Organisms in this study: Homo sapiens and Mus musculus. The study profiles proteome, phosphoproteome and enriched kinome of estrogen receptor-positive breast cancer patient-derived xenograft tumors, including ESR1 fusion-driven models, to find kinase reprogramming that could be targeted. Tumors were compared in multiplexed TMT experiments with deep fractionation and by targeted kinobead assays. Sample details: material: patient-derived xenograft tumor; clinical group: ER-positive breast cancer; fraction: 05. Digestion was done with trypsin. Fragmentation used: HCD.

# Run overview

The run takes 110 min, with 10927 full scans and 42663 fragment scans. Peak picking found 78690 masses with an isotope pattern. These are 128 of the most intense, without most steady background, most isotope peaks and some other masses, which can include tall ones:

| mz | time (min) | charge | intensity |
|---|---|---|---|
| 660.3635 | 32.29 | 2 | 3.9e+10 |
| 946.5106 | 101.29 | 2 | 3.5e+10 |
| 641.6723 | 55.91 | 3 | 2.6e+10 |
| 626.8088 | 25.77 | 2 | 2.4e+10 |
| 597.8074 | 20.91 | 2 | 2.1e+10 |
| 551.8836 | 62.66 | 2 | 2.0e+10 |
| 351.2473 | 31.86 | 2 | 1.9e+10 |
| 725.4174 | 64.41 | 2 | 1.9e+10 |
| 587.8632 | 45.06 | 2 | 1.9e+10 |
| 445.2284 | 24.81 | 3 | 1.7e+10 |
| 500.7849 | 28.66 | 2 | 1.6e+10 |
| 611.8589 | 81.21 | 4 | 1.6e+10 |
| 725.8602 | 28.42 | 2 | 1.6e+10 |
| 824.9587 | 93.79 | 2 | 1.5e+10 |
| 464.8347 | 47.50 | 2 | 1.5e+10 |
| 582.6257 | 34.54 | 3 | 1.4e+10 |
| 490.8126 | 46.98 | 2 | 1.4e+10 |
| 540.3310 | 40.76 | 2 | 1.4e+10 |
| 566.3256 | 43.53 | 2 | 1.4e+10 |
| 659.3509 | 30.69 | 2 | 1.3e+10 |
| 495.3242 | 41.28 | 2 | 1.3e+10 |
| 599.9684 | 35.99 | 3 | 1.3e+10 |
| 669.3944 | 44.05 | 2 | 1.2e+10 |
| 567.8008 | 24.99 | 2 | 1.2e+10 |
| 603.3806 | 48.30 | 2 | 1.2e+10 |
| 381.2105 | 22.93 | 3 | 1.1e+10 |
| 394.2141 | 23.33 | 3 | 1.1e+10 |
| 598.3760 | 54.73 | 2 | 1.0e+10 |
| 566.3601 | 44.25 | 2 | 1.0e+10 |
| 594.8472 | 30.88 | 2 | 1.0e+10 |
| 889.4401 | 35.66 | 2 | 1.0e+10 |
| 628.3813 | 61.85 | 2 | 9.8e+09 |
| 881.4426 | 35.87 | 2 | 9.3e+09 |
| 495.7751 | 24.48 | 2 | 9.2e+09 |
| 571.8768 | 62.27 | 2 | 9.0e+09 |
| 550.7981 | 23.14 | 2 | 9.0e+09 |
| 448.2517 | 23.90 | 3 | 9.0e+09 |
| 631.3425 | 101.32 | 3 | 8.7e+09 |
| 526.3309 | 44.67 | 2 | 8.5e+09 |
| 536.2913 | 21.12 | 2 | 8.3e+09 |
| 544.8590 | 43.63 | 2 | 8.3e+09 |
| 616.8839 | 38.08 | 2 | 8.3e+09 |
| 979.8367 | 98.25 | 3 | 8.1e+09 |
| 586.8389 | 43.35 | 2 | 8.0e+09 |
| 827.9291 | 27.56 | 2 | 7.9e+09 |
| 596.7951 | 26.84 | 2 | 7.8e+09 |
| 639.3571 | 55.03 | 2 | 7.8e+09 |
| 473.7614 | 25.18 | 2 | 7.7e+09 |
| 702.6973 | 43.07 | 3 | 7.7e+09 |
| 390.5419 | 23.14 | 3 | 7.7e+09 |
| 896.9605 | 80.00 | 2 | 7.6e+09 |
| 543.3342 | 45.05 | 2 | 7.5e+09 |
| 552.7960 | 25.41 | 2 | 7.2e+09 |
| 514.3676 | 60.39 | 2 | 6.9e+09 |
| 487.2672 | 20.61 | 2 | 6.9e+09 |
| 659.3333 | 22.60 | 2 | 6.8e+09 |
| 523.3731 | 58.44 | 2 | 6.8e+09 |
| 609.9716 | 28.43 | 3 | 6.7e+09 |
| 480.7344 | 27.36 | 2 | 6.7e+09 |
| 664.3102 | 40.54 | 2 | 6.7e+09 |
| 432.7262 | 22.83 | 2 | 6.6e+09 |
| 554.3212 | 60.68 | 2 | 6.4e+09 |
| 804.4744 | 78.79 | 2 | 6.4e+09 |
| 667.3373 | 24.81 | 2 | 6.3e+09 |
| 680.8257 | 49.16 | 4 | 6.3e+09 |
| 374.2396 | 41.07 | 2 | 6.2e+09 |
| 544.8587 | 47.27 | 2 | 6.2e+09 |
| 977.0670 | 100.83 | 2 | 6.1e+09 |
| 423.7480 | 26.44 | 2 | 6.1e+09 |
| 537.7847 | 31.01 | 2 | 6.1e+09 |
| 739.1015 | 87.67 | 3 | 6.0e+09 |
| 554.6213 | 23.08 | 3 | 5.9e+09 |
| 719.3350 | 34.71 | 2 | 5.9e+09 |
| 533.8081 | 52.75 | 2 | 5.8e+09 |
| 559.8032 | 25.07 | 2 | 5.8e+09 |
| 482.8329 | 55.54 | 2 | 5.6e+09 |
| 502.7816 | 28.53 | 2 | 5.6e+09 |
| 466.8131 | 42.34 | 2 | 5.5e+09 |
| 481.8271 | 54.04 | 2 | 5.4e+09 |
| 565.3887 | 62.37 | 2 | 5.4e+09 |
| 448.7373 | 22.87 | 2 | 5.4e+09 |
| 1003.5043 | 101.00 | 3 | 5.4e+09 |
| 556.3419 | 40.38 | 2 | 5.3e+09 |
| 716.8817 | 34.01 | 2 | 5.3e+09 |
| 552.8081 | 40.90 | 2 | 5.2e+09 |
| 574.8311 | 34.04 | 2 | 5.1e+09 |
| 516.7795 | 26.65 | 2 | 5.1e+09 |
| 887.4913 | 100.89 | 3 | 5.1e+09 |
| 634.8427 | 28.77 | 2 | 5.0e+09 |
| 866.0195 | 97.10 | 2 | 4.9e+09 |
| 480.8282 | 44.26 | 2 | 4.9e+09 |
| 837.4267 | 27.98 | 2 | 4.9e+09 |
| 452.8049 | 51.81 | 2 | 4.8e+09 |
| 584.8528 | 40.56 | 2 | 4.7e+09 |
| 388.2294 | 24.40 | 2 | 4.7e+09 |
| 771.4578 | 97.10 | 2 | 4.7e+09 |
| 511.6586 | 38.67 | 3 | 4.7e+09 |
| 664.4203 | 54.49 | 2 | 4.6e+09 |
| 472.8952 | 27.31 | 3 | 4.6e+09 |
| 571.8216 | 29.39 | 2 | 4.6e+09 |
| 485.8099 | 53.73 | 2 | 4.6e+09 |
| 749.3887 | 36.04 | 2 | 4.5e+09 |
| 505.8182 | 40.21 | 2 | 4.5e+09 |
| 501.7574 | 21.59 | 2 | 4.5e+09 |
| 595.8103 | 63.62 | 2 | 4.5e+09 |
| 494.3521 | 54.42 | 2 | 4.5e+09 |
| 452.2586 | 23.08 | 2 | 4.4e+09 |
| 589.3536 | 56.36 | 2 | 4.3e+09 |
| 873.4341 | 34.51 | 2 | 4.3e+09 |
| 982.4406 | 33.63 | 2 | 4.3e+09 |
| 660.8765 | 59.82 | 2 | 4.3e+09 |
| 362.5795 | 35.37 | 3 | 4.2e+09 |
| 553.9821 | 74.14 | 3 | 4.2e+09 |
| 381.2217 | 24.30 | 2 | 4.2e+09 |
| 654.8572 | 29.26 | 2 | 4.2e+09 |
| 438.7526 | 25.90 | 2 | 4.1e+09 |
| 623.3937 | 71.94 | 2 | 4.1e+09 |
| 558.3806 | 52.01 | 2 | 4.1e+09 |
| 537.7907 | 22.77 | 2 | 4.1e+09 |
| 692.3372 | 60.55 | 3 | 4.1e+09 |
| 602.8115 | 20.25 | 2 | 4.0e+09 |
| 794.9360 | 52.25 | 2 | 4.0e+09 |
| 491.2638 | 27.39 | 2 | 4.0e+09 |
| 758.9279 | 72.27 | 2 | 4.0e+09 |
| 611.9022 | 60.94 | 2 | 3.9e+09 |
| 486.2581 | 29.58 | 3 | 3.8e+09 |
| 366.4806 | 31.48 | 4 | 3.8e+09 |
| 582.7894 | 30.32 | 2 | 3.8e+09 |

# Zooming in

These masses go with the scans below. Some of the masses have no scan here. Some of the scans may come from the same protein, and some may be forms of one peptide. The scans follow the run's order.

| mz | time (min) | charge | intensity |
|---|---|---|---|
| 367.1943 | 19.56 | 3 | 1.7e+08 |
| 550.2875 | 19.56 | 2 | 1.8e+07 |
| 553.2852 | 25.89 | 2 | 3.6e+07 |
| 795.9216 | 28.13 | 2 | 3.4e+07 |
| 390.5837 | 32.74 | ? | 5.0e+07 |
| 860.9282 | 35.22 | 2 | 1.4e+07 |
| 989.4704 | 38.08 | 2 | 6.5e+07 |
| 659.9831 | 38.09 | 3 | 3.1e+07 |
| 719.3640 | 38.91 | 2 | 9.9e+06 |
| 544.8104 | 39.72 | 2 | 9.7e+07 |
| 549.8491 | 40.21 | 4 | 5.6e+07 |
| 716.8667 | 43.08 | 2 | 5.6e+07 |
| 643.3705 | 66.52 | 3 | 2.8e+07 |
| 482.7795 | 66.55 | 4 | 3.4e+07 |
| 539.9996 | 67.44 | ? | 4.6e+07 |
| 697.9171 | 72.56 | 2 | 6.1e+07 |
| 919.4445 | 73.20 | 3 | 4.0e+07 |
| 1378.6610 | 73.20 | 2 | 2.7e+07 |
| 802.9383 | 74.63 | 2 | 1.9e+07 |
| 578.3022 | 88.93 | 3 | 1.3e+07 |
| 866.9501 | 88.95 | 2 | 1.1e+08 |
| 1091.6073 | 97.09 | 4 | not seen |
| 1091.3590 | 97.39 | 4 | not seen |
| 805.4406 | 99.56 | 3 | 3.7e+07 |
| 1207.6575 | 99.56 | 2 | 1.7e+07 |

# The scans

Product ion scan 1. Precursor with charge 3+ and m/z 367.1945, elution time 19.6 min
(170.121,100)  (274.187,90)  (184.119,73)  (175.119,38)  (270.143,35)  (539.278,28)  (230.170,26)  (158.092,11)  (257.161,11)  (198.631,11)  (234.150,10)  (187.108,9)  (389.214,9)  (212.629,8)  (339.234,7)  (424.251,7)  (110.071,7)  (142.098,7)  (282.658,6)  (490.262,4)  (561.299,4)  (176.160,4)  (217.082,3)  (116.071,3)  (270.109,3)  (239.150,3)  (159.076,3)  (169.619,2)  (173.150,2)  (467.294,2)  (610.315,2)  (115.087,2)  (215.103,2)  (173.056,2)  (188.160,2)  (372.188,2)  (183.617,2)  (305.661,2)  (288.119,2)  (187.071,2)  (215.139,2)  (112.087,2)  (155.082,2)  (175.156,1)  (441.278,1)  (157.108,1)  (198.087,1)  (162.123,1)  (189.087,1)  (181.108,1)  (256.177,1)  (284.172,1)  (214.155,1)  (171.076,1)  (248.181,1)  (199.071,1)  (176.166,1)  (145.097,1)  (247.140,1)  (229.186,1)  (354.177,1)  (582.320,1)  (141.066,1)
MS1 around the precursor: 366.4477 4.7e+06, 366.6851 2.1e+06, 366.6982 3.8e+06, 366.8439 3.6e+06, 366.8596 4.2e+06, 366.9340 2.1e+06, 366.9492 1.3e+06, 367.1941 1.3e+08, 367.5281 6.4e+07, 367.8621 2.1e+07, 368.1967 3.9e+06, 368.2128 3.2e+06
Rank 1: (+229.16)-HGDATDVR [99%]
Fragment ions:
(170.121,100)[none]  (274.187,90)[y2]  (184.119,73)[b1++]  (175.119,38)[y1]  (270.143,35)[b3++]  (539.278,28)[b3]  (230.170,26)[intact tag]  (158.092,11)[y1-NH3]  (257.161,11)[y2-NH3]  (198.631,11)[none]  (234.150,10)[none]  (187.108,9)[int DV-CO]  (389.214,9)[y3]  (212.629,8)[b2++]  (339.234,7)[a1]  (424.251,7)[b2]  (110.071,7)[imm. H]  (142.098,7)[none]  (282.658,6)[none]  (490.262,4)[y4]  (561.299,4)[y5]  (176.160,4)[none]  (217.082,3)[int TD]  (116.071,3)[none]  (270.109,3)[int DAT-H2O]  (239.150,3)[none]  (159.076,3)[int DA-CO]  (169.619,2)[none]  (173.150,2)[none]  (467.294,2)[none]  (610.315,2)[b4]  (115.087,2)[none]  (215.103,2)[int DV]  (173.056,2)[int GD]  (188.160,2)[none]  (372.188,2)[y3-NH3]  (183.617,2)[none]  (305.661,2)[b4++]  (288.119,2)[int DAT]  (187.071,2)[int DA]  (215.139,2)[none]  (112.087,2)[imm. R-NH3]  (155.082,2)[none]  (175.156,1)[none]  (441.278,1)[none]  (157.108,1)[y1-H2O]  (198.087,1)[none]  (162.123,1)[none]  (189.087,1)[int TD-CO]  (181.108,1)[none]  (256.177,1)[y2-H2O]  (284.172,1)[none]  (214.155,1)[none]  (171.076,1)[none]  (248.181,1)[none]  (199.071,1)[int TD-H2O]  (176.166,1)[none]  (145.097,1)[none]  (247.140,1)[none]  (229.186,1)[none]  (354.177,1)[none]  (582.320,1)[a4]  (141.066,1)[none]

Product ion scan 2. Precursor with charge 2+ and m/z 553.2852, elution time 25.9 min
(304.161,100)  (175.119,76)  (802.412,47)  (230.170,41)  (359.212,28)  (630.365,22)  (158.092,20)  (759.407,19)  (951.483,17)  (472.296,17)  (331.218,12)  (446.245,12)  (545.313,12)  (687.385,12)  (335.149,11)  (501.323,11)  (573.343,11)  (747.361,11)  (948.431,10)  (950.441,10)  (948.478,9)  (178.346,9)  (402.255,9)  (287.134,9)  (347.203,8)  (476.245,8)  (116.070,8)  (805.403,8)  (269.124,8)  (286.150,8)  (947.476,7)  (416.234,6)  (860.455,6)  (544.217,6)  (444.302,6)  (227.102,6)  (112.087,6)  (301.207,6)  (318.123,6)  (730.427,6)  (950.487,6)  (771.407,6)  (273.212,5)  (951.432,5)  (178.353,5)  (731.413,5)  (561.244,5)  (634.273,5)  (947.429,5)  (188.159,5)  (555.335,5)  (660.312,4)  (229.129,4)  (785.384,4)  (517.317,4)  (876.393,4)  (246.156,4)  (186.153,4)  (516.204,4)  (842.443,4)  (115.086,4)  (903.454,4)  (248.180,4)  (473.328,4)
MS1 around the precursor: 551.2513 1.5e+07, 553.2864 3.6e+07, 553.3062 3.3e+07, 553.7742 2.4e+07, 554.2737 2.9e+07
Rank 1: (+229.16)-ELTNDER [99%]
Fragment ions:
(304.161,100)[y2]  (175.119,76)[y1]  (802.412,47)[b5]  (230.170,41)[intact tag]  (359.212,28)[b1]  (630.365,22)[none]  (158.092,20)[y1-NH3]  (759.407,19)[none]  (951.483,17)[none]  (472.296,17)[b2]  (331.218,12)[a1]  (446.245,12)[none]  (545.313,12)[none]  (687.385,12)[b4]  (335.149,11)[none]  (501.323,11)[none]  (573.343,11)[b3]  (747.361,11)[y6]  (948.431,10)[none]  (950.441,10)[none]  (948.478,9)[none]  (178.346,9)[none]  (402.255,9)[none]  (287.134,9)[y2-NH3]  (347.203,8)[none]  (476.245,8)[none]  (116.070,8)[none]  (805.403,8)[none]  (269.124,8)[none]  (286.150,8)[y2-H2O]  (947.476,7)[none]  (416.234,6)[none]  (860.455,6)[none]  (544.217,6)[none]  (444.302,6)[a2]  (227.102,6)[none]  (112.087,6)[imm. R-NH3]  (301.207,6)[none]  (318.123,6)[none]  (730.427,6)[none]  (950.487,6)[none]  (771.407,6)[none]  (273.212,5)[none]  (951.432,5)[none]  (178.353,5)[none]  (731.413,5)[none]  (561.244,5)[none]  (634.273,5)[y5]  (947.429,5)[none]  (188.159,5)[none]  (555.335,5)[b3-H2O]  (660.312,4)[none]  (229.129,4)[none]  (785.384,4)[b5-NH3]  (517.317,4)[none]  (876.393,4)[none]  (246.156,4)[none]  (186.153,4)[none]  (516.204,4)[y4-NH3]  (842.443,4)[none]  (115.086,4)[none]  (903.454,4)[none]  (248.180,4)[none]  (473.328,4)[none]
Further peaks fit a co-eluting peptide: (+229.16)-SEVPEC(+57.02)R/2 at m/z 553.28, with y2 335.15, b2 446.25, b3 545.31, y4 561.24, y5 660.31, b5 771.41

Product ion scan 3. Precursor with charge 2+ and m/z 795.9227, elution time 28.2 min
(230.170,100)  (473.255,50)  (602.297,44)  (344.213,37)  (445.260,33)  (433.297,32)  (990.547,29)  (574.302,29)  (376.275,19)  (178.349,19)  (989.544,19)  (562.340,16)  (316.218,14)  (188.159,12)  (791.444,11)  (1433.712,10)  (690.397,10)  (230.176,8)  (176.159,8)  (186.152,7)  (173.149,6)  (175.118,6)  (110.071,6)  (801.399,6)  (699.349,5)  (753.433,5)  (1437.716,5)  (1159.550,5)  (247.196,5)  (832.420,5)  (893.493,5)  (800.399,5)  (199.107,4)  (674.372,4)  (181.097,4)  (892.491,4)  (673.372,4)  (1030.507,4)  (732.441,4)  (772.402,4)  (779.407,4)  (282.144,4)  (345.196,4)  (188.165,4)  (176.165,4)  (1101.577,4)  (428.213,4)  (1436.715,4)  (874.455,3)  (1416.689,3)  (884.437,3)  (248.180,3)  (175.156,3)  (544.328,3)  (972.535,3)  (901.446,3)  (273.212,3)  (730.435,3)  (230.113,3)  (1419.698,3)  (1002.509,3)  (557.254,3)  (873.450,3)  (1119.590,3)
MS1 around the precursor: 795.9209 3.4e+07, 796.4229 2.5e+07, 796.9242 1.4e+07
Rank 1: (+229.16)-NEEPTTQEGK(+229.16) [99%]
Fragment ions:
(230.170,100)[intact tag]  (473.255,50)[b2]  (602.297,44)[b3]  (344.213,37)[b1]  (445.260,33)[a2]  (433.297,32)[y2]  (990.547,29)[none]  (574.302,29)[a3]  (376.275,19)[y1]  (178.349,19)[none]  (989.544,19)[y7]  (562.340,16)[y3]  (316.218,14)[a1]  (188.159,12)[none]  (791.444,11)[y5]  (1433.712,10)[none]  (690.397,10)[y4]  (230.176,8)[none]  (176.159,8)[none]  (186.152,7)[none]  (173.149,6)[none]  (175.118,6)[none]  (110.071,6)[none]  (801.399,6)[none]  (699.349,5)[b4]  (753.433,5)[none]  (1437.716,5)[none]  (1159.550,5)[none]  (247.196,5)[none]  (832.420,5)[none]  (893.493,5)[y6 isotope]  (800.399,5)[b5]  (199.107,4)[int PT]  (674.372,4)[none]  (181.097,4)[int PT-H2O]  (892.491,4)[y6]  (673.372,4)[y4-NH3]  (1030.507,4)[none]  (732.441,4)[none]  (772.402,4)[a5]  (779.407,4)[none]  (282.144,4)[none]  (345.196,4)[none]  (188.165,4)[none]  (176.165,4)[none]  (1101.577,4)[none]  (428.213,4)[int PTTQ]  (1436.715,4)[none]  (874.455,3)[none]  (1416.689,3)[none]  (884.437,3)[none]  (248.180,3)[none]  (175.156,3)[none]  (544.328,3)[y3-H2O]  (972.535,3)[none]  (901.446,3)[b6]  (273.212,3)[none]  (730.435,3)[none]  (230.113,3)[int TQ]  (1419.698,3)[none]  (1002.509,3)[none]  (557.254,3)[int PTTQE]  (873.450,3)[a6]  (1119.590,3)[none]

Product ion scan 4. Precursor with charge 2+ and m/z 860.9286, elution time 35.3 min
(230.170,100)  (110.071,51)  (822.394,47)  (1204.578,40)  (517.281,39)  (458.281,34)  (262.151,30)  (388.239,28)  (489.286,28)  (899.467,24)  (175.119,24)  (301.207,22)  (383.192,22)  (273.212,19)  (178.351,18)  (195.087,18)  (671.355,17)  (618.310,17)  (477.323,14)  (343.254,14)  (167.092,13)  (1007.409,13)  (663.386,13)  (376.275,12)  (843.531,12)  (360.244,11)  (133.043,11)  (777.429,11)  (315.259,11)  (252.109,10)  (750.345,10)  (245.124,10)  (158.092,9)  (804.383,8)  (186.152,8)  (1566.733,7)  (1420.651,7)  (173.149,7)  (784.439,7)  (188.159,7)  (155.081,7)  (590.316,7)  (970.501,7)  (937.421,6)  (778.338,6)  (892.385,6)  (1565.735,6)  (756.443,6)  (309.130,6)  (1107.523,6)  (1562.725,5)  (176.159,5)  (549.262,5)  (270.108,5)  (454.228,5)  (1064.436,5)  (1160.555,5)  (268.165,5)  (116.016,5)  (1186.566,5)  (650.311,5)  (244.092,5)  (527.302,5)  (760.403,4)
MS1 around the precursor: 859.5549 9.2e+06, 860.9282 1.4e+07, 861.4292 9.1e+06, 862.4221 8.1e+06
Rank 1: (+229.16)-ASEPGLDATTASESR [99%]
Fragment ions:
(230.170,100)[intact tag]  (110.071,51)[none]  (822.394,47)[y8]  (1204.578,40)[y12]  (517.281,39)[b3]  (458.281,34)[none]  (262.151,30)[y2]  (388.239,28)[b2]  (489.286,28)[a3]  (899.467,24)[b7]  (175.119,24)[y1]  (301.207,22)[b1]  (383.192,22)[int PGLD]  (273.212,19)[a1]  (178.351,18)[none]  (195.087,18)[none]  (671.355,17)[b5]  (618.310,17)[none]  (477.323,14)[none]  (343.254,14)[none]  (167.092,13)[none]  (1007.409,13)[none]  (663.386,13)[none]  (376.275,12)[none]  (843.531,12)[none]  (360.244,11)[a2]  (133.043,11)[none]  (777.429,11)[none]  (315.259,11)[none]  (252.109,10)[none]  (750.345,10)[none]  (245.124,10)[y2-NH3]  (158.092,9)[y1-NH3]  (804.383,8)[y8-H2O]  (186.152,8)[none]  (1566.733,7)[none]  (1420.651,7)[y14]  (173.149,7)[none]  (784.439,7)[b6]  (188.159,7)[none]  (155.081,7)[int PG]  (590.316,7)[none]  (970.501,7)[b8]  (937.421,6)[y9]  (778.338,6)[none]  (892.385,6)[none]  (1565.735,6)[none]  (756.443,6)[a6]  (309.130,6)[none]  (1107.523,6)[y11]  (1562.725,5)[none]  (176.159,5)[none]  (549.262,5)[y5]  (270.108,5)[none]  (454.228,5)[int PGLDA]  (1064.436,5)[none]  (1160.555,5)[none]  (268.165,5)[int PGL]  (116.016,5)[none]  (1186.566,5)[y12-H2O]  (650.311,5)[y6]  (244.092,5)[none]  (527.302,5)[none]  (760.403,4)[none]

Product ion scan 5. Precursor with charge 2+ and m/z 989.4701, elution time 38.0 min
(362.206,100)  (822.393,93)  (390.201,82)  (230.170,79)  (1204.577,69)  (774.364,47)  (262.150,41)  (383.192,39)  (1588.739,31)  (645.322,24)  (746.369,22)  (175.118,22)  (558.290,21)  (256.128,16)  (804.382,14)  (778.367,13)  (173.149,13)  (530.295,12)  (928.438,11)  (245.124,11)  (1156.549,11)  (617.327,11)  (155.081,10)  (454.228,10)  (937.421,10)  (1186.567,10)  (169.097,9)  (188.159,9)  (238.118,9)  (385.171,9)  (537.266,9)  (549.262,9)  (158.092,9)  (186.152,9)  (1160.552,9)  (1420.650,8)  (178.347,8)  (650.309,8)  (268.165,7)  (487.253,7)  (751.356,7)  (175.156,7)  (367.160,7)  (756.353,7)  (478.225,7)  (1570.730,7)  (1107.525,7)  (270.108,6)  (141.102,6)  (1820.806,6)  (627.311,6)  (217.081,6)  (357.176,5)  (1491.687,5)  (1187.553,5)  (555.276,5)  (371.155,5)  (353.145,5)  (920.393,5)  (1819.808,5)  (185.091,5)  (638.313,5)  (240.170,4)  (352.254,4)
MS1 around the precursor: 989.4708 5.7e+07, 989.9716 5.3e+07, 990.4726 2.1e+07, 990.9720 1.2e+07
Against scan 4, the neutral mass is about 257.08 Da heavier. Shared peaks include that scan's y2, y5, y6, y8, y9, y11, y12 and y14. Moved by the same mass: that scan's b1 to 558.29 (b3 here), b2 to 645.32 (b4 here), b3 to 774.36 (b5 here), b5 to 928.44 (b7 here), b7 to 1156.55 (b9 here).
Rank 1: (+229.16)-C(+57.02)PASEPGLDATTASESR [99%]
Fragment ions:
(362.206,100)[a1]  (822.393,93)[y8]  (390.201,82)[b1]  (230.170,79)[intact tag]  (1204.577,69)[y12]  (774.364,47)[b5]  (262.150,41)[y2]  (383.192,39)[int PGLD]  (1588.739,31)[y16]  (645.322,24)[b4]  (746.369,22)[a5]  (175.118,22)[y1]  (558.290,21)[b3]  (256.128,16)[int PAS]  (804.382,14)[y8-H2O]  (778.367,13)[none]  (173.149,13)[none]  (530.295,12)[a3]  (928.438,11)[b7]  (245.124,11)[y2-NH3]  (1156.549,11)[b9]  (617.327,11)[a4]  (155.081,10)[int PG]  (454.228,10)[int PGLDA]  (937.421,10)[y9]  (1186.567,10)[y12-H2O]  (169.097,9)[int PA]  (188.159,9)[none]  (238.118,9)[int PAS-H2O]  (385.171,9)[int PASE]  (537.266,9)[none]  (549.262,9)[y5]  (158.092,9)[y1-NH3]  (186.152,9)[none]  (1160.552,9)[none]  (1420.650,8)[y14]  (178.347,8)[none]  (650.309,8)[y6]  (268.165,7)[int PGL]  (487.253,7)[b2]  (751.356,7)[y7]  (175.156,7)[none]  (367.160,7)[none]  (756.353,7)[b5-H2O]  (478.225,7)[y4]  (1570.730,7)[y16-H2O]  (1107.525,7)[y11]  (270.108,6)[none]  (141.102,6)[int PA-CO]  (1820.806,6)[none]  (627.311,6)[b4-H2O]  (217.081,6)[int SE]  (357.176,5)[int GLDA]  (1491.687,5)[y15]  (1187.553,5)[y12-NH3]  (555.276,5)[int PGLDAT]  (371.155,5)[int SEPG]  (353.145,5)[none]  (920.393,5)[y9-NH3]  (1819.808,5)[none]  (185.091,5)[none]  (638.313,5)[none]  (240.170,4)[none]  (352.254,4)[none]

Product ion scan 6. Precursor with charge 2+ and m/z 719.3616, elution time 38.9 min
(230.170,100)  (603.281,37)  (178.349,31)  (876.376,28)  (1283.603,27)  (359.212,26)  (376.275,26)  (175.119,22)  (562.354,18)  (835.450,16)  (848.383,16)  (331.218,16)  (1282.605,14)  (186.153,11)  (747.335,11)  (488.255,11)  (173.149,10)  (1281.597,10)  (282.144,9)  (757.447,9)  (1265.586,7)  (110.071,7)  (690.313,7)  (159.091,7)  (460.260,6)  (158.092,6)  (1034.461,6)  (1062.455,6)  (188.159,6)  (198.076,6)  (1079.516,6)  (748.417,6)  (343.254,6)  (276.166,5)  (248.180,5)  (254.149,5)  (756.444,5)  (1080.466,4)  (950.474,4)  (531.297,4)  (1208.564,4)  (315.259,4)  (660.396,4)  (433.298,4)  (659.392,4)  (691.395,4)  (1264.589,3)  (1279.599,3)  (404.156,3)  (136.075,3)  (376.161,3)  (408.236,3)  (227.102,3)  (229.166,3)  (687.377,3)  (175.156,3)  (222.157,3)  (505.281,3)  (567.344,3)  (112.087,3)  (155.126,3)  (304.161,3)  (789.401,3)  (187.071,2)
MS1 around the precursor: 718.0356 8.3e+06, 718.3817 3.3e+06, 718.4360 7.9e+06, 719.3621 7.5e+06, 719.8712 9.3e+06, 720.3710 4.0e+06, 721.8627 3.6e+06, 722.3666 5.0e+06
Rank 1: (+229.16)-EEDSGEWK(+229.16) [90%]
Fragment ions:
(230.170,100)[intact tag]  (603.281,37)[b3]  (178.349,31)[none]  (876.376,28)[b6]  (1283.603,27)[none]  (359.212,26)[b1]  (376.275,26)[y1]  (175.119,22)[none]  (562.354,18)[y2]  (835.450,16)[y5]  (848.383,16)[a6]  (331.218,16)[a1]  (1282.605,14)[none]  (186.153,11)[none]  (747.335,11)[b5]  (488.255,11)[b2]  (173.149,10)[none]  (1281.597,10)[none]  (282.144,9)[none]  (757.447,9)[none]  (1265.586,7)[none]  (110.071,7)[none]  (690.313,7)[b4]  (159.091,7)[imm. W]  (460.260,6)[a2]  (158.092,6)[none]  (1034.461,6)[a7]  (1062.455,6)[b7]  (188.159,6)[none]  (198.076,6)[none]  (1079.516,6)[y7]  (748.417,6)[y4]  (343.254,6)[none]  (276.166,5)[none]  (248.180,5)[none]  (254.149,5)[none]  (756.444,5)[none]  (1080.466,4)[none]  (950.474,4)[y6]  (531.297,4)[none]  (1208.564,4)[none]  (315.259,4)[none]  (660.396,4)[none]  (433.298,4)[none]  (659.392,4)[none]  (691.395,4)[y3]  (1264.589,3)[none]  (1279.599,3)[none]  (404.156,3)[none]  (136.075,3)[none]  (376.161,3)[none]  (408.236,3)[none]  (227.102,3)[none]  (229.166,3)[none]  (687.377,3)[none]  (175.156,3)[none]  (222.157,3)[none]  (505.281,3)[none]  (567.344,3)[none]  (112.087,3)[none]  (155.126,3)[none]  (304.161,3)[none]  (789.401,3)[none]  (187.071,2)[none]

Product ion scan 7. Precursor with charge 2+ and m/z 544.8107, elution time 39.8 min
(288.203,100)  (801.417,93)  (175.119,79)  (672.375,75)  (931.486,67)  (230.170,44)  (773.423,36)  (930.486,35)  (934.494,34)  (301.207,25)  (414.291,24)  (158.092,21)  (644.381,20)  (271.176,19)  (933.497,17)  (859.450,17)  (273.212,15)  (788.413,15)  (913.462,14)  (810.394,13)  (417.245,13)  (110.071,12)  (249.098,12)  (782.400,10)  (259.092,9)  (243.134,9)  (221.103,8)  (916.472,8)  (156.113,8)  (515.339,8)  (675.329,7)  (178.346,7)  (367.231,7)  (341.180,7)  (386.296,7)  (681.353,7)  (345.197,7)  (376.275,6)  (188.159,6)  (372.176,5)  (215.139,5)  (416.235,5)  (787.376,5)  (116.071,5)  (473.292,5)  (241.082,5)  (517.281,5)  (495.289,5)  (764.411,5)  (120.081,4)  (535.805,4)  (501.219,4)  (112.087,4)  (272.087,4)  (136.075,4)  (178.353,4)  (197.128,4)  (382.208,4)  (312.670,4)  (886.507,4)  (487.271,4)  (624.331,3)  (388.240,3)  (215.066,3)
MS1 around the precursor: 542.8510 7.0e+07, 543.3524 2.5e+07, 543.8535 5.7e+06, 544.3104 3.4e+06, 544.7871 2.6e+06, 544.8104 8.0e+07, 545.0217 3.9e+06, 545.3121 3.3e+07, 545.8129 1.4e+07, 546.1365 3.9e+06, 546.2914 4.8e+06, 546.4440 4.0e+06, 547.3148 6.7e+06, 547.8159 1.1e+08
Rank 1: (+229.16)-ALEEEIR [65%] or (+229.16)-ALEEELR [25%]
These differ only by I and L, which have the same mass.
Fragment ions (first sequence):
(288.203,100)[y2]  (801.417,93)[b5]  (175.119,79)[y1]  (672.375,75)[b4]  (931.486,67)[none]  (230.170,44)[intact tag]  (773.423,36)[a5]  (930.486,35)[none]  (934.494,34)[none]  (301.207,25)[b1]  (414.291,24)[b2]  (158.092,21)[y1-NH3]  (644.381,20)[a4]  (271.176,19)[y2-NH3]  (933.497,17)[none]  (859.450,17)[none]  (273.212,15)[a1]  (788.413,15)[y6]  (913.462,14)[none]  (810.394,13)[none]  (417.245,13)[y3]  (110.071,12)[none]  (249.098,12)[none]  (782.400,10)[none]  (259.092,9)[int EE]  (243.134,9)[int LE]  (221.103,8)[none]  (916.472,8)[none]  (156.113,8)[none]  (515.339,8)[a3]  (675.329,7)[y5]  (178.346,7)[none]  (367.231,7)[none]  (341.180,7)[none]  (386.296,7)[a2]  (681.353,7)[none]  (345.197,7)[none]  (376.275,6)[none]  (188.159,6)[none]  (372.176,5)[int LEE]  (215.139,5)[int LE-CO]  (416.235,5)[none]  (787.376,5)[none]  (116.071,5)[none]  (473.292,5)[none]  (241.082,5)[int EE-H2O]  (517.281,5)[none]  (495.289,5)[none]  (764.411,5)[none]  (120.081,4)[none]  (535.805,4)[precursor-H2O++]  (501.219,4)[int LEEE]  (112.087,4)[imm. R-NH3]  (272.087,4)[none]  (136.075,4)[none]  (178.353,4)[none]  (197.128,4)[none]  (382.208,4)[none]  (312.670,4)[none]  (886.507,4)[none]  (487.271,4)[none]  (624.331,3)[none]  (388.240,3)[none]  (215.066,3)[none]

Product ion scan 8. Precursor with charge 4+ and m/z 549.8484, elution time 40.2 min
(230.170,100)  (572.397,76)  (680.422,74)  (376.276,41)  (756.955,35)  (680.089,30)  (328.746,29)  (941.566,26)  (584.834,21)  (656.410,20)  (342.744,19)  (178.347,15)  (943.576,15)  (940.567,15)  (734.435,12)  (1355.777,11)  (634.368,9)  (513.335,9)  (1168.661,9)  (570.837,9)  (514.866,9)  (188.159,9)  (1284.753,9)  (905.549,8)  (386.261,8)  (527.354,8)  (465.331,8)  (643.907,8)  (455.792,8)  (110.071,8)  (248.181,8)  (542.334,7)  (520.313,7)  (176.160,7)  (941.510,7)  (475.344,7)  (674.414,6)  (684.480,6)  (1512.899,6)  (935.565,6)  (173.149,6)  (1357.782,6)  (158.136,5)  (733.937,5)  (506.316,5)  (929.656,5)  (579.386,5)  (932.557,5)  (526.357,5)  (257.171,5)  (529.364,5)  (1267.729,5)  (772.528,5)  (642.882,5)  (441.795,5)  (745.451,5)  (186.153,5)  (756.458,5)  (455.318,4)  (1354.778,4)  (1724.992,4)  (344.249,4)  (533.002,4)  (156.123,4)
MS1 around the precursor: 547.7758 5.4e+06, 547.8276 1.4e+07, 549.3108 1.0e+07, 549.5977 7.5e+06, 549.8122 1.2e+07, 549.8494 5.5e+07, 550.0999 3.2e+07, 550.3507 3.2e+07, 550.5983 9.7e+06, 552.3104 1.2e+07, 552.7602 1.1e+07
Rank 1: (+229.16)-PK(+229.16)PEEEVK(+229.16)PVK(+229.16) [99%]
Fragment ions:
(230.170,100)[intact tag]  (572.397,76)[y3]  (680.422,74)[none]  (376.276,41)[y1]  (756.955,35)[y9++]  (680.089,30)[none]  (328.746,29)[none]  (941.566,26)[none]  (584.834,21)[b6++]  (656.410,20)[none]  (342.744,19)[b2++]  (178.347,15)[none]  (943.576,15)[none]  (940.567,15)[none]  (734.435,12)[none]  (1355.777,11)[none]  (634.368,9)[b7++]  (513.335,9)[none]  (1168.661,9)[b6]  (570.837,9)[none]  (514.866,9)[y5++]  (188.159,9)[none]  (1284.753,9)[none]  (905.549,8)[none]  (386.261,8)[none]  (527.354,8)[none]  (465.331,8)[y4++]  (643.907,8)[y7++]  (455.792,8)[b4++]  (110.071,8)[none]  (248.181,8)[none]  (542.334,7)[b8+++]  (520.313,7)[b5++]  (176.160,7)[none]  (941.510,7)[int PEEEVK(+229.16)]  (475.344,7)[y2]  (674.414,6)[none]  (684.480,6)[b2]  (1512.899,6)[y9]  (935.565,6)[none]  (173.149,6)[none]  (1357.782,6)[none]  (158.136,5)[none]  (733.937,5)[none]  (506.316,5)[none]  (929.656,5)[y4]  (579.386,5)[y6++]  (932.557,5)[none]  (526.357,5)[none]  (257.171,5)[none]  (529.364,5)[none]  (1267.729,5)[b7]  (772.528,5)[none]  (642.882,5)[none]  (441.795,5)[none]  (745.451,5)[none]  (186.153,5)[none]  (756.458,5)[none]  (455.318,4)[none]  (1354.778,4)[none]  (1724.992,4)[none]  (344.249,4)[none]  (533.002,4)[none]  (156.123,4)[none]

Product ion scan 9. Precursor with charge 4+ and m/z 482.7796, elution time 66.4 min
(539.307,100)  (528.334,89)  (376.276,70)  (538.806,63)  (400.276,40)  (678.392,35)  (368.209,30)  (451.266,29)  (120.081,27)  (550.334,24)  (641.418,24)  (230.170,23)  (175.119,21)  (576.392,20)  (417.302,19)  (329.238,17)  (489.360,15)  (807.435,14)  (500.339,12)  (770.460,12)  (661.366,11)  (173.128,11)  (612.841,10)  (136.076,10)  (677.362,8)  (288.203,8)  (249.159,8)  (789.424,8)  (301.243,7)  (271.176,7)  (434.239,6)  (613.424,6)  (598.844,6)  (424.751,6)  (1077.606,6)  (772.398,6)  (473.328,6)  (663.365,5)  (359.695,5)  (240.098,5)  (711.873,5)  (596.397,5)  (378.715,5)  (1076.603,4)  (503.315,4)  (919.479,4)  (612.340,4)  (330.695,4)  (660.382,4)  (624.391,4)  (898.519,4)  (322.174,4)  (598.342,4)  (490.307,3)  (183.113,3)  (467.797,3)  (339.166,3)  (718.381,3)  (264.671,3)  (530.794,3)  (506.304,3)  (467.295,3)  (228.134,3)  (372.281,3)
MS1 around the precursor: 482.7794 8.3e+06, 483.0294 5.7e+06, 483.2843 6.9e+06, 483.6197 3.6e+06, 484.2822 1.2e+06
Rank 1: (+229.16)-HRPDLLDFESLK(+229.16) [99%]
Fragment ions:
(539.307,100)[none]  (528.334,89)[none]  (376.276,70)[y1]  (538.806,63)[b7++]  (400.276,40)[none]  (678.392,35)[none]  (368.209,30)[b4++]  (451.266,29)[none]  (120.081,27)[imm. F]  (550.334,24)[none]  (641.418,24)[none]  (230.170,23)[intact tag]  (175.119,21)[none]  (576.392,20)[y3]  (417.302,19)[none]  (329.238,17)[none]  (489.360,15)[y2]  (807.435,14)[none]  (500.339,12)[none]  (770.460,12)[none]  (661.366,11)[none]  (173.128,11)[none]  (612.841,10)[none]  (136.076,10)[none]  (677.362,8)[none]  (288.203,8)[none]  (249.159,8)[none]  (789.424,8)[none]  (301.243,7)[none]  (271.176,7)[none]  (434.239,6)[none]  (613.424,6)[none]  (598.844,6)[none]  (424.751,6)[b5++]  (1077.606,6)[none]  (772.398,6)[none]  (473.328,6)[none]  (663.365,5)[none]  (359.695,5)[b4-NH3++]  (240.098,5)[none]  (711.873,5)[none]  (596.397,5)[none]  (378.715,5)[none]  (1076.603,4)[b7]  (503.315,4)[none]  (919.479,4)[none]  (612.340,4)[b8++]  (330.695,4)[none]  (660.382,4)[none]  (624.391,4)[none]  (898.519,4)[none]  (322.174,4)[none]  (598.342,4)[none]  (490.307,3)[none]  (183.113,3)[none]  (467.797,3)[none]  (339.166,3)[none]  (718.381,3)[b4-NH3]  (264.671,3)[none]  (530.794,3)[none]  (506.304,3)[b2-NH3]  (467.295,3)[none]  (228.134,3)[none]  (372.281,3)[none]

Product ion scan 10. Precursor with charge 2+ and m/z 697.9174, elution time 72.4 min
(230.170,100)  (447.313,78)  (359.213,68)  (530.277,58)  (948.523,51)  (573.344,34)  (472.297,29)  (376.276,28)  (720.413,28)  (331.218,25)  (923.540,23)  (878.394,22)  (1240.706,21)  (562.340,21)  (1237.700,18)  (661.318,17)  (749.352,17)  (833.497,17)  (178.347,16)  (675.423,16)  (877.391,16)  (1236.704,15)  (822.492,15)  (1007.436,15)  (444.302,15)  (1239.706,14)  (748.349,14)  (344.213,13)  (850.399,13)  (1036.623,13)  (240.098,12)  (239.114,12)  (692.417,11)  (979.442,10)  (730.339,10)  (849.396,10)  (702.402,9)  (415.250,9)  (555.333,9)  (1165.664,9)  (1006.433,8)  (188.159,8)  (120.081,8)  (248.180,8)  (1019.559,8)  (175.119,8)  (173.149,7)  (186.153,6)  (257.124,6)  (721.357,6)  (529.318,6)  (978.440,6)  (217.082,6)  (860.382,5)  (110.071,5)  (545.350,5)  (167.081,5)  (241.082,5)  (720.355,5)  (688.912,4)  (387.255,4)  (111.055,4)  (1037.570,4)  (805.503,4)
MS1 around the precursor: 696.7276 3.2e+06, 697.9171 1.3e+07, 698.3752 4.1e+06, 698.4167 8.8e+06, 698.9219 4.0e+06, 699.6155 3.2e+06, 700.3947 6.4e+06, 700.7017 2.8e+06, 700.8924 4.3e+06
Rank 1: (+229.16)-EITFLDAK(+229.16) [99%]
Fragment ions:
(230.170,100)[intact tag]  (447.313,78)[y2]  (359.213,68)[b1]  (530.277,58)[none]  (948.523,51)[b6]  (573.344,34)[b3]  (472.297,29)[b2]  (376.276,28)[y1]  (720.413,28)[b4]  (331.218,25)[a1]  (923.540,23)[y6]  (878.394,22)[none]  (1240.706,21)[none]  (562.340,21)[y3]  (1237.700,18)[none]  (661.318,17)[none]  (749.352,17)[none]  (833.497,17)[b5]  (178.347,16)[none]  (675.423,16)[y4]  (877.391,16)[none]  (1236.704,15)[none]  (822.492,15)[y5]  (1007.436,15)[none]  (444.302,15)[a2]  (1239.706,14)[none]  (748.349,14)[none]  (344.213,13)[none]  (850.399,13)[none]  (1036.623,13)[y7]  (240.098,12)[none]  (239.114,12)[none]  (692.417,11)[a4]  (979.442,10)[none]  (730.339,10)[none]  (849.396,10)[none]  (702.402,9)[b4-H2O]  (415.250,9)[none]  (555.333,9)[b3-H2O]  (1165.664,9)[none]  (1006.433,8)[none]  (188.159,8)[none]  (120.081,8)[imm. F]  (248.180,8)[none]  (1019.559,8)[b7]  (175.119,8)[none]  (173.149,7)[none]  (186.153,6)[none]  (257.124,6)[none]  (721.357,6)[none]  (529.318,6)[none]  (978.440,6)[none]  (217.082,6)[none]  (860.382,5)[none]  (110.071,5)[none]  (545.350,5)[a3]  (167.081,5)[none]  (241.082,5)[none]  (720.355,5)[none]  (688.912,4)[precursor-H2O++]  (387.255,4)[none]  (111.055,4)[none]  (1037.570,4)[none]  (805.503,4)[a5]

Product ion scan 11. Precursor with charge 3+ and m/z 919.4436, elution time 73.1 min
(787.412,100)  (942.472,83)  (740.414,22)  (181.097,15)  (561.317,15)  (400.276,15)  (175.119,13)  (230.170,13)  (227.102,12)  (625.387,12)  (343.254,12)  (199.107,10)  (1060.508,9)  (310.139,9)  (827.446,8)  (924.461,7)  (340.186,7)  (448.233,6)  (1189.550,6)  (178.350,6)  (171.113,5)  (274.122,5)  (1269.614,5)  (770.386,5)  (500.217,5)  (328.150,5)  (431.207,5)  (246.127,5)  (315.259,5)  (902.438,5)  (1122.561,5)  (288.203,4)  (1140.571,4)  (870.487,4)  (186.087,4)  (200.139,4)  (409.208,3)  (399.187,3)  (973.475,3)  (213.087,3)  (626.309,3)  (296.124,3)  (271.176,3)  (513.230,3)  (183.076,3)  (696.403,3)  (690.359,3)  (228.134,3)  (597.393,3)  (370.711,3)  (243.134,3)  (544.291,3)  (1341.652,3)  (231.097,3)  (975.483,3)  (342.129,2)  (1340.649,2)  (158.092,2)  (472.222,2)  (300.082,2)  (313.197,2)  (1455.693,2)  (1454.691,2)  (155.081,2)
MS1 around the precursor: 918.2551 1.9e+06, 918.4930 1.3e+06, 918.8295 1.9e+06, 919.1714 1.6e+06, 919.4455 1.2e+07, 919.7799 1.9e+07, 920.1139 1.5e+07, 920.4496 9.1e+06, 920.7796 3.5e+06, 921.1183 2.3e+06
Rank 1: (+229.16)-LGPQDSDPTEANLESADPELC(+57.02)IR [99%]
Fragment ions:
(787.412,100)[y6]  (942.472,83)[b7]  (740.414,22)[b5]  (181.097,15)[int PT-H2O]  (561.317,15)[y4]  (400.276,15)[b2]  (175.119,13)[y1]  (230.170,13)[intact tag]  (227.102,12)[int PE]  (625.387,12)[b4]  (343.254,12)[b1]  (199.107,10)[int PT]  (1060.508,9)[y9]  (310.139,9)[int PTE-H2O]  (827.446,8)[b6]  (924.461,7)[b7-H2O]  (340.186,7)[int PEL]  (448.233,6)[y3]  (1189.550,6)[y10]  (178.350,6)[none]  (171.113,5)[int PT-CO]  (274.122,5)[int LC(+57.02)]  (1269.614,5)[b10]  (770.386,5)[y6-NH3]  (500.217,5)[int PELC(+57.02)]  (328.150,5)[int PTE]  (431.207,5)[y3-NH3]  (246.127,5)[int LC(+57.02)-CO]  (315.259,5)[a1]  (902.438,5)[y7]  (1122.561,5)[b9-H2O]  (288.203,4)[y2]  (1140.571,4)[b9]  (870.487,4)[none]  (186.087,4)[int AN]  (200.139,4)[int NL-CO]  (409.208,3)[none]  (399.187,3)[int PTEA]  (973.475,3)[y8]  (213.087,3)[int DP]  (626.309,3)[none]  (296.124,3)[none]  (271.176,3)[y2-NH3]  (513.230,3)[int PTEAN]  (183.076,3)[none]  (696.403,3)[none]  (690.359,3)[y5]  (228.134,3)[int NL]  (597.393,3)[a4]  (370.711,3)[none]  (243.134,3)[int LE]  (544.291,3)[y4-NH3]  (1341.652,3)[b11 isotope]  (231.097,3)[int TE]  (975.483,3)[none]  (342.129,2)[int DPE]  (1340.649,2)[b11]  (158.092,2)[y1-NH3]  (472.222,2)[none]  (300.082,2)[none]  (313.197,2)[none]  (1455.693,2)[b12 isotope]  (1454.691,2)[b12]  (155.081,2)[int GP]

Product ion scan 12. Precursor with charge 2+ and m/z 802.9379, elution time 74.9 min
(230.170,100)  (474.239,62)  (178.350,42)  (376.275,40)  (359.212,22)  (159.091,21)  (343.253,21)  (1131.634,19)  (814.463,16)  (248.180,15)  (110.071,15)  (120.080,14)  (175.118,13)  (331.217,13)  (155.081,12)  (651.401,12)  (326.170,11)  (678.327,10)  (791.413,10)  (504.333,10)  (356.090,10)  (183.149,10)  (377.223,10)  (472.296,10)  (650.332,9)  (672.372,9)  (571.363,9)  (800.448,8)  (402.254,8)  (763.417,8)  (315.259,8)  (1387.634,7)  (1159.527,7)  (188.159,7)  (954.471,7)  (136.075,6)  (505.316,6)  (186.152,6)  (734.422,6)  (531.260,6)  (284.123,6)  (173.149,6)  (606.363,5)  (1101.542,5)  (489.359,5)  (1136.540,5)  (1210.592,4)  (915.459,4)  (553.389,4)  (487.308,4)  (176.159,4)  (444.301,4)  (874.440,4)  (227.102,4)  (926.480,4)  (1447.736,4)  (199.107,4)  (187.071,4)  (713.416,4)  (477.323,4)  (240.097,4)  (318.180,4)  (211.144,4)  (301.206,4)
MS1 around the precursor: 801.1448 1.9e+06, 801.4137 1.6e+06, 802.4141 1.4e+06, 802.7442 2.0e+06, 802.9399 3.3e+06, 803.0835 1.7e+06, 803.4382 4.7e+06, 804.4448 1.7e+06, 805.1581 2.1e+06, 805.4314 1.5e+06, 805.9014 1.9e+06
Rank 1: (+229.16)-EN(+0.98)GFIYFQK(+229.16) [99%]
Fragment ions:
(230.170,100)[intact tag]  (474.239,62)[b2]  (178.350,42)[none]  (376.275,40)[y1]  (359.212,22)[b1]  (159.091,21)[none]  (343.253,21)[none]  (1131.634,19)[y7]  (814.463,16)[y4]  (248.180,15)[none]  (110.071,15)[none]  (120.080,14)[imm. F]  (175.118,13)[none]  (331.217,13)[a1]  (155.081,12)[none]  (651.401,12)[y3]  (326.170,11)[none]  (678.327,10)[b4]  (791.413,10)[b5]  (504.333,10)[y2]  (356.090,10)[none]  (183.149,10)[none]  (377.223,10)[none]  (472.296,10)[none]  (650.332,9)[a4]  (672.372,9)[none]  (571.363,9)[none]  (800.448,8)[none]  (402.254,8)[none]  (763.417,8)[a5]  (315.259,8)[none]  (1387.634,7)[none]  (1159.527,7)[none]  (188.159,7)[none]  (954.471,7)[b6]  (136.075,6)[imm. Y]  (505.316,6)[none]  (186.152,6)[none]  (734.422,6)[none]  (531.260,6)[b3]  (284.123,6)[none]  (173.149,6)[none]  (606.363,5)[none]  (1101.542,5)[b7]  (489.359,5)[none]  (1136.540,5)[none]  (1210.592,4)[none]  (915.459,4)[none]  (553.389,4)[none]  (487.308,4)[y2-NH3]  (176.159,4)[none]  (444.301,4)[none]  (874.440,4)[none]  (227.102,4)[none]  (926.480,4)[a6]  (1447.736,4)[none]  (199.107,4)[none]  (187.071,4)[none]  (713.416,4)[none]  (477.323,4)[none]  (240.097,4)[none]  (318.180,4)[int GFI]  (211.144,4)[none]  (301.206,4)[none]

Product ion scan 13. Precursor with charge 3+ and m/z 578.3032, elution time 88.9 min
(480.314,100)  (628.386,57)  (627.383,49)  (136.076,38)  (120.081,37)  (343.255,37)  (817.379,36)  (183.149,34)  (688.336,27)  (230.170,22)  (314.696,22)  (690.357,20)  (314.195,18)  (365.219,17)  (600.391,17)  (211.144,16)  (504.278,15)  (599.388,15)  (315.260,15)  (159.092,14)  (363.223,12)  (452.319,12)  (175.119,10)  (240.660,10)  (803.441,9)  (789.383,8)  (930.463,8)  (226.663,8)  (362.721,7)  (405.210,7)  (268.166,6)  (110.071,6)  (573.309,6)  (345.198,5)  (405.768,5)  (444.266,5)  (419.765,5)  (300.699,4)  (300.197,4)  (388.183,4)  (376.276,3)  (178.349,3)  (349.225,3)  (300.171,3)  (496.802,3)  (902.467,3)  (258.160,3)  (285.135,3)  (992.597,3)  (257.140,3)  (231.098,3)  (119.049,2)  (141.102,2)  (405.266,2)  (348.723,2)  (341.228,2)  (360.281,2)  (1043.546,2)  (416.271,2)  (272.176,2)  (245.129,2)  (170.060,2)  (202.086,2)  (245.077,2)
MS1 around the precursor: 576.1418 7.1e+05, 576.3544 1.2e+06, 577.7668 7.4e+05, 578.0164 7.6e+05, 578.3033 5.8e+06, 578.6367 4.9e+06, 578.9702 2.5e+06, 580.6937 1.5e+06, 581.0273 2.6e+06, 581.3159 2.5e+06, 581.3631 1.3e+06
Rank 1: (+229.16)-DVEDEILWVTER [99%]
Fragment ions:
(480.314,100)[none]  (628.386,57)[none]  (627.383,49)[none]  (136.076,38)[none]  (120.081,37)[none]  (343.255,37)[none]  (817.379,36)[b5]  (183.149,34)[none]  (688.336,27)[b4]  (230.170,22)[intact tag]  (314.696,22)[none]  (690.357,20)[y5]  (314.195,18)[none]  (365.219,17)[none]  (600.391,17)[none]  (211.144,16)[none]  (504.278,15)[y4]  (599.388,15)[none]  (315.260,15)[none]  (159.092,14)[imm. W]  (363.223,12)[none]  (452.319,12)[none]  (175.119,10)[y1]  (240.660,10)[none]  (803.441,9)[y6]  (789.383,8)[a5]  (930.463,8)[b6]  (226.663,8)[none]  (362.721,7)[none]  (405.210,7)[y3]  (268.166,6)[none]  (110.071,6)[none]  (573.309,6)[b3]  (345.198,5)[b1]  (405.768,5)[none]  (444.266,5)[b2]  (419.765,5)[none]  (300.699,4)[none]  (300.197,4)[none]  (388.183,4)[y3-NH3]  (376.276,3)[none]  (178.349,3)[none]  (349.225,3)[none]  (300.171,3)[none]  (496.802,3)[none]  (902.467,3)[a6]  (258.160,3)[none]  (285.135,3)[none]  (992.597,3)[none]  (257.140,3)[none]  (231.098,3)[none]  (119.049,2)[none]  (141.102,2)[none]  (405.266,2)[none]  (348.723,2)[none]  (341.228,2)[none]  (360.281,2)[none]  (1043.546,2)[b7]  (416.271,2)[a2]  (272.176,2)[none]  (245.129,2)[none]  (170.060,2)[none]  (202.086,2)[none]  (245.077,2)[none]

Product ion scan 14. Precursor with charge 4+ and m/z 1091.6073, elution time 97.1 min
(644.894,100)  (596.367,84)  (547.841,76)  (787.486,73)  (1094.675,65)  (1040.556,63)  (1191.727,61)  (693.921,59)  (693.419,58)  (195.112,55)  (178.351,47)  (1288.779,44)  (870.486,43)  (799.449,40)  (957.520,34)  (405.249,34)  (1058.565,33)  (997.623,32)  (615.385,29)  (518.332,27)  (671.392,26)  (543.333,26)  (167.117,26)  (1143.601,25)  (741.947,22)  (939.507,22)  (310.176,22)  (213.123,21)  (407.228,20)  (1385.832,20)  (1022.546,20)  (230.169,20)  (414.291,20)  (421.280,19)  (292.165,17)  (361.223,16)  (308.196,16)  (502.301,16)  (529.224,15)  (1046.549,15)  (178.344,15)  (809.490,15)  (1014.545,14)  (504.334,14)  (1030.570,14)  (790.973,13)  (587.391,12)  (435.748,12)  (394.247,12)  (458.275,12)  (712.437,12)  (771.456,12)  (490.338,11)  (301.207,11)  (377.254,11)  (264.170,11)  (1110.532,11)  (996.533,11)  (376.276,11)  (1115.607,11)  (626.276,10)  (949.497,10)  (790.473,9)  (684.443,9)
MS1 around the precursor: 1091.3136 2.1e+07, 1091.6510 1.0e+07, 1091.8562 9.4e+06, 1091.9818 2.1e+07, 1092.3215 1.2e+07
Rank 1: (+229.16)-ALEQQASTPPPPPPPPLLPGSSAEPPPPPPPPPLPSVGAK(+229.16) with an M+1 precursor [90%]
Fragment ions:
(644.894,100)[y11++]  (596.367,84)[y10++]  (547.841,76)[y9++]  (787.486,73)[y6]  (1094.675,65)[y9]  (1040.556,63)[b8-H2O]  (1191.727,61)[y10]  (693.921,59)[y12++ isotope]  (693.419,58)[y12++]  (195.112,55)[int PP]  (178.351,47)[none]  (1288.779,44)[y11]  (870.486,43)[b6]  (799.449,40)[b5]  (957.520,34)[b7]  (405.249,34)[int PPPL]  (1058.565,33)[b8]  (997.623,32)[y8]  (615.385,29)[int PPPPLL]  (518.332,27)[int PPPLL]  (671.392,26)[b4]  (543.333,26)[b3]  (167.117,26)[int PP-CO]  (1143.601,25)[none]  (741.947,22)[y13++]  (939.507,22)[b7-H2O]  (310.176,22)[none]  (213.123,21)[none]  (407.228,20)[none]  (1385.832,20)[y12]  (1022.546,20)[none]  (230.169,20)[intact tag]  (414.291,20)[b2]  (421.280,19)[int PPLL]  (292.165,17)[int PPP]  (361.223,16)[none]  (308.196,16)[int PPL]  (502.301,16)[int PPPPL]  (529.224,15)[int PGSSAE]  (1046.549,15)[none]  (178.344,15)[none]  (809.490,15)[none]  (1014.545,14)[none]  (504.334,14)[y3]  (1030.570,14)[a8]  (790.973,13)[y14++ isotope]  (587.391,12)[none]  (435.748,12)[none]  (394.247,12)[y6++]  (458.275,12)[none]  (712.437,12)[none]  (771.456,12)[a5]  (490.338,11)[none]  (301.207,11)[b1]  (377.254,11)[none]  (264.170,11)[none]  (1110.532,11)[none]  (996.533,11)[none]  (376.276,11)[y1]  (1115.607,11)[none]  (626.276,10)[none]  (949.497,10)[none]  (790.473,9)[y14++]  (684.443,9)[none]

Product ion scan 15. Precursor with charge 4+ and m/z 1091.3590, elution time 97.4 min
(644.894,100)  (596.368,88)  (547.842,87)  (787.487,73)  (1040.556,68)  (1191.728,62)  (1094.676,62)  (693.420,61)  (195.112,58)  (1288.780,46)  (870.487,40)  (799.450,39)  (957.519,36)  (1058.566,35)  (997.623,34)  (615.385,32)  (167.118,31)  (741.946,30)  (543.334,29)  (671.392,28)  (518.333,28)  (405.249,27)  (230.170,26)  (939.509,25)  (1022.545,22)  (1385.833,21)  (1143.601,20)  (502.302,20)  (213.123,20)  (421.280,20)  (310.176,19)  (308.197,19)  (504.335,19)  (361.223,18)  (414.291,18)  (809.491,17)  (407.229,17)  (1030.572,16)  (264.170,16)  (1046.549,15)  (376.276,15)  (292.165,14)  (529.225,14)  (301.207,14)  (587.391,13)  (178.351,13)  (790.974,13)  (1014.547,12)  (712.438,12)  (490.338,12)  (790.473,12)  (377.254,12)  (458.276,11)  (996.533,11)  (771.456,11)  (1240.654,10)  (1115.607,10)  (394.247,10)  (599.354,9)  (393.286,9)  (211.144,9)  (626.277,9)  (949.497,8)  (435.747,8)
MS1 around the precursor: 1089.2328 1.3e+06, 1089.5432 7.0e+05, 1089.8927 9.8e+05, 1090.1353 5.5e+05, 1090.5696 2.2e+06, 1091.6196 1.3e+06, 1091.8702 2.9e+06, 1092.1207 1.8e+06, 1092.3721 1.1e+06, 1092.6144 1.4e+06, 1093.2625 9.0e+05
Rank 1: (+229.16)-ALEQQASTPPPPPPPPLLPGSSAEPPPPPPPPPLPSVGAK(+229.16) [90%]
Fragment ions:
(644.894,100)[y11++]  (596.368,88)[y10++]  (547.842,87)[y9++]  (787.487,73)[y6]  (1040.556,68)[b8-H2O]  (1191.728,62)[y10]  (1094.676,62)[y9]  (693.420,61)[y12++]  (195.112,58)[int PP]  (1288.780,46)[y11]  (870.487,40)[b6]  (799.450,39)[b5]  (957.519,36)[b7]  (1058.566,35)[b8]  (997.623,34)[y8]  (615.385,32)[int PPPPLL]  (167.118,31)[int PP-CO]  (741.946,30)[y13++]  (543.334,29)[b3]  (671.392,28)[b4]  (518.333,28)[int PPPLL]  (405.249,27)[int PPPL]  (230.170,26)[intact tag]  (939.509,25)[b7-H2O]  (1022.545,22)[none]  (1385.833,21)[y12]  (1143.601,20)[none]  (502.302,20)[int PPPPL]  (213.123,20)[none]  (421.280,20)[int PPLL]  (310.176,19)[none]  (308.197,19)[int PPL]  (504.335,19)[y3]  (361.223,18)[none]  (414.291,18)[b2]  (809.491,17)[none]  (407.229,17)[none]  (1030.572,16)[a8]  (264.170,16)[none]  (1046.549,15)[none]  (376.276,15)[y1]  (292.165,14)[int PPP]  (529.225,14)[int PGSSAE]  (301.207,14)[b1]  (587.391,13)[none]  (178.351,13)[none]  (790.974,13)[y14++ isotope]  (1014.547,12)[none]  (712.438,12)[none]  (490.338,12)[none]  (790.473,12)[y14++]  (377.254,12)[none]  (458.276,11)[none]  (996.533,11)[none]  (771.456,11)[a5]  (1240.654,10)[none]  (1115.607,10)[none]  (394.247,10)[y6++]  (599.354,9)[int PPPPPL]  (393.286,9)[none]  (211.144,9)[int PL]  (626.277,9)[none]  (949.497,8)[none]  (435.747,8)[none]

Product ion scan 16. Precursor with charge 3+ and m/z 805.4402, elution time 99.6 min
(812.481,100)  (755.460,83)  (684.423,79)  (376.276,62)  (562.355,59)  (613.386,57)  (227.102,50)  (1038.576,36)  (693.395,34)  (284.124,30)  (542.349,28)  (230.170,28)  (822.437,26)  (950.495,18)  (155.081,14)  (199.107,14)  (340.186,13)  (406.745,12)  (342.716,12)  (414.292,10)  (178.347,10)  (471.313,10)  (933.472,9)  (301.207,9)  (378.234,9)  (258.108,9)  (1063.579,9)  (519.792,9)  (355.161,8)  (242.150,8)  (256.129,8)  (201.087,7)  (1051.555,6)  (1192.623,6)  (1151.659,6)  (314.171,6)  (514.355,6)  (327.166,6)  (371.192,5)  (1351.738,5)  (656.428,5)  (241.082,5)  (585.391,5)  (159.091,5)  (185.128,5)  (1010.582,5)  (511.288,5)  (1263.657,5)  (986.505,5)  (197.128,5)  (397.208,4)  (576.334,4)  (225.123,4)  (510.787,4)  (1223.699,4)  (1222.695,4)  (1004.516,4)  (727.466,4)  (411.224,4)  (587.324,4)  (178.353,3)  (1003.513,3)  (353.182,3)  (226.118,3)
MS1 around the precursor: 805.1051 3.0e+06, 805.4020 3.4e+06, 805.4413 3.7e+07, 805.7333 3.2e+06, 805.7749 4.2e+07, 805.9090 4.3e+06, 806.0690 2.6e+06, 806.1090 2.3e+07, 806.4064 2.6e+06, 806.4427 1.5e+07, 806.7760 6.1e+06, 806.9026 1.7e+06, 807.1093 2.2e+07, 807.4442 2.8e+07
Rank 1: (+229.16)-ALGAAAAGPELAELQEMWK(+229.16) [99%]
Fragment ions:
(812.481,100)[b8]  (755.460,83)[b7]  (684.423,79)[b6]  (376.276,62)[y1]  (562.355,59)[y2]  (613.386,57)[b5]  (227.102,50)[int PE]  (1038.576,36)[b10]  (693.395,34)[y3]  (284.124,30)[int GPE]  (542.349,28)[b4]  (230.170,28)[intact tag]  (822.437,26)[y4]  (950.495,18)[y5]  (155.081,14)[int GP]  (199.107,14)[int PE-CO]  (340.186,13)[int PEL]  (406.745,12)[none]  (342.716,12)[none]  (414.292,10)[b2]  (178.347,10)[none]  (471.313,10)[b3]  (933.472,9)[y5-NH3]  (301.207,9)[b1]  (378.234,9)[none]  (258.108,9)[int QE]  (1063.579,9)[y6]  (519.792,9)[none]  (355.161,8)[int AGPE]  (242.150,8)[int LQ]  (256.129,8)[none]  (201.087,7)[int AE]  (1051.555,6)[none]  (1192.623,6)[y7]  (1151.659,6)[b11]  (314.171,6)[int ELA]  (514.355,6)[a4]  (327.166,6)[none]  (371.192,5)[int ELQ]  (1351.738,5)[b13]  (656.428,5)[a6]  (241.082,5)[none]  (585.391,5)[a5]  (159.091,5)[imm. W]  (185.128,5)[int LA]  (1010.582,5)[a10]  (511.288,5)[none]  (1263.657,5)[y8]  (986.505,5)[none]  (197.128,5)[none]  (397.208,4)[int GPEL]  (576.334,4)[none]  (225.123,4)[none]  (510.787,4)[none]  (1223.699,4)[b12 isotope]  (1222.695,4)[b12]  (1004.516,4)[none]  (727.466,4)[a7]  (411.224,4)[int PELA]  (587.324,4)[none]  (178.353,3)[none]  (1003.513,3)[none]  (353.182,3)[int ELQ-H2O]  (226.118,3)[int AGP]

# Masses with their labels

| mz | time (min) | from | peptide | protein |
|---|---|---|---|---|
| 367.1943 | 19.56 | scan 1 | (+229.16)-HGDATDVR | PTK2 |
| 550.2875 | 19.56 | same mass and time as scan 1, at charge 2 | (+229.16)-HGDATDVR | PTK2 |
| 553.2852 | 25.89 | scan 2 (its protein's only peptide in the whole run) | (+229.16)-ELTNDER | NKRF (rests on one peptide) |
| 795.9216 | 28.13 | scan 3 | (+229.16)-NEEPTTQEGK(+229.16) | SPECC1 |
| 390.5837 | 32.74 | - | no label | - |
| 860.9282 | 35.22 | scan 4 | (+229.16)-ASEPGLDATTASESR | INF2 |
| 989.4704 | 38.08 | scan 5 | (+229.16)-C(+57.02)PASEPGLDATTASESR | INF2 |
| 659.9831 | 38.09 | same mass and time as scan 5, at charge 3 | (+229.16)-C(+57.02)PASEPGLDATTASESR | INF2 |
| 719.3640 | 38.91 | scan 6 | (+229.16)-EEDSGEWK(+229.16) | Myom2 |
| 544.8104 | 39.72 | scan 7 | (+229.16)-ALEEEIR (I or L uncertain) | SPTBN2 (or a close relative) |
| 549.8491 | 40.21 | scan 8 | (+229.16)-PK(+229.16)PEEEVK(+229.16)PVK(+229.16) | BROX |
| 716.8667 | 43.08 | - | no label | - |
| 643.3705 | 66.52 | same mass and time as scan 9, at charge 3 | (+229.16)-HRPDLLDFESLK(+229.16) | SPTBN2 |
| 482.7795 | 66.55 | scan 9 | (+229.16)-HRPDLLDFESLK(+229.16) | SPTBN2 |
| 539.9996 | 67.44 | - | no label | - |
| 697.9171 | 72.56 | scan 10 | (+229.16)-EITFLDAK(+229.16) | INF2 |
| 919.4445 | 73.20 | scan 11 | (+229.16)-LGPQDSDPTEANLESADPELC(+57.02)IR | INF2 |
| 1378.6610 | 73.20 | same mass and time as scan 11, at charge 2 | (+229.16)-LGPQDSDPTEANLESADPELC(+57.02)IR | INF2 |
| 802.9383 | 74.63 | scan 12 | (+229.16)-EN(+0.98)GFIYFQK(+229.16) | BROX |
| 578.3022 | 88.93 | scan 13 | (+229.16)-DVEDEILWVTER | SPTBN2 |
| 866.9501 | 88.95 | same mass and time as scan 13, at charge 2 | (+229.16)-DVEDEILWVTER | SPTBN2 |
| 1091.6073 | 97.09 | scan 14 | (+229.16)-ALEQQASTPPPPPPPPLLPGSSAEPPPPPPPPPLPSVGAK(+229.16) with an M+1 precursor | INF2 |
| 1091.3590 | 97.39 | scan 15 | (+229.16)-ALEQQASTPPPPPPPPLLPGSSAEPPPPPPPPPLPSVGAK(+229.16) | INF2 |
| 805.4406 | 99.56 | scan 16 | (+229.16)-ALGAAAAGPELAELQEMWK(+229.16) | SPTBN2 |
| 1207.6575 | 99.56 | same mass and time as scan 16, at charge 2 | (+229.16)-ALGAAAAGPELAELQEMWK(+229.16) | SPTBN2 |

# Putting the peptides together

- Scans 4, 5, 10, 11, 14 and 15: 5 peptides of Inverted formin-2 (INF2, Q27J81). These scans cover residues 18-40, 413-452, 629-636 and 1029-1045 of its 1249 residues.
- Scans 7, 9, 13 and 16: 4 peptides of Spectrin beta chain, non-erythrocytic 2 (SPTBN2, O15020). These scans cover residues 218-229, 791-797, 1496-1507 and 1553-1571 of its 2390 residues. 1 of the peptides could also come from a close relative.
- Scans 8 and 12: 2 peptides of BRO1 domain-containing protein BROX (BROX, Q5VW32). These scans cover residues 326-334 and 386-396 of its 411 residues.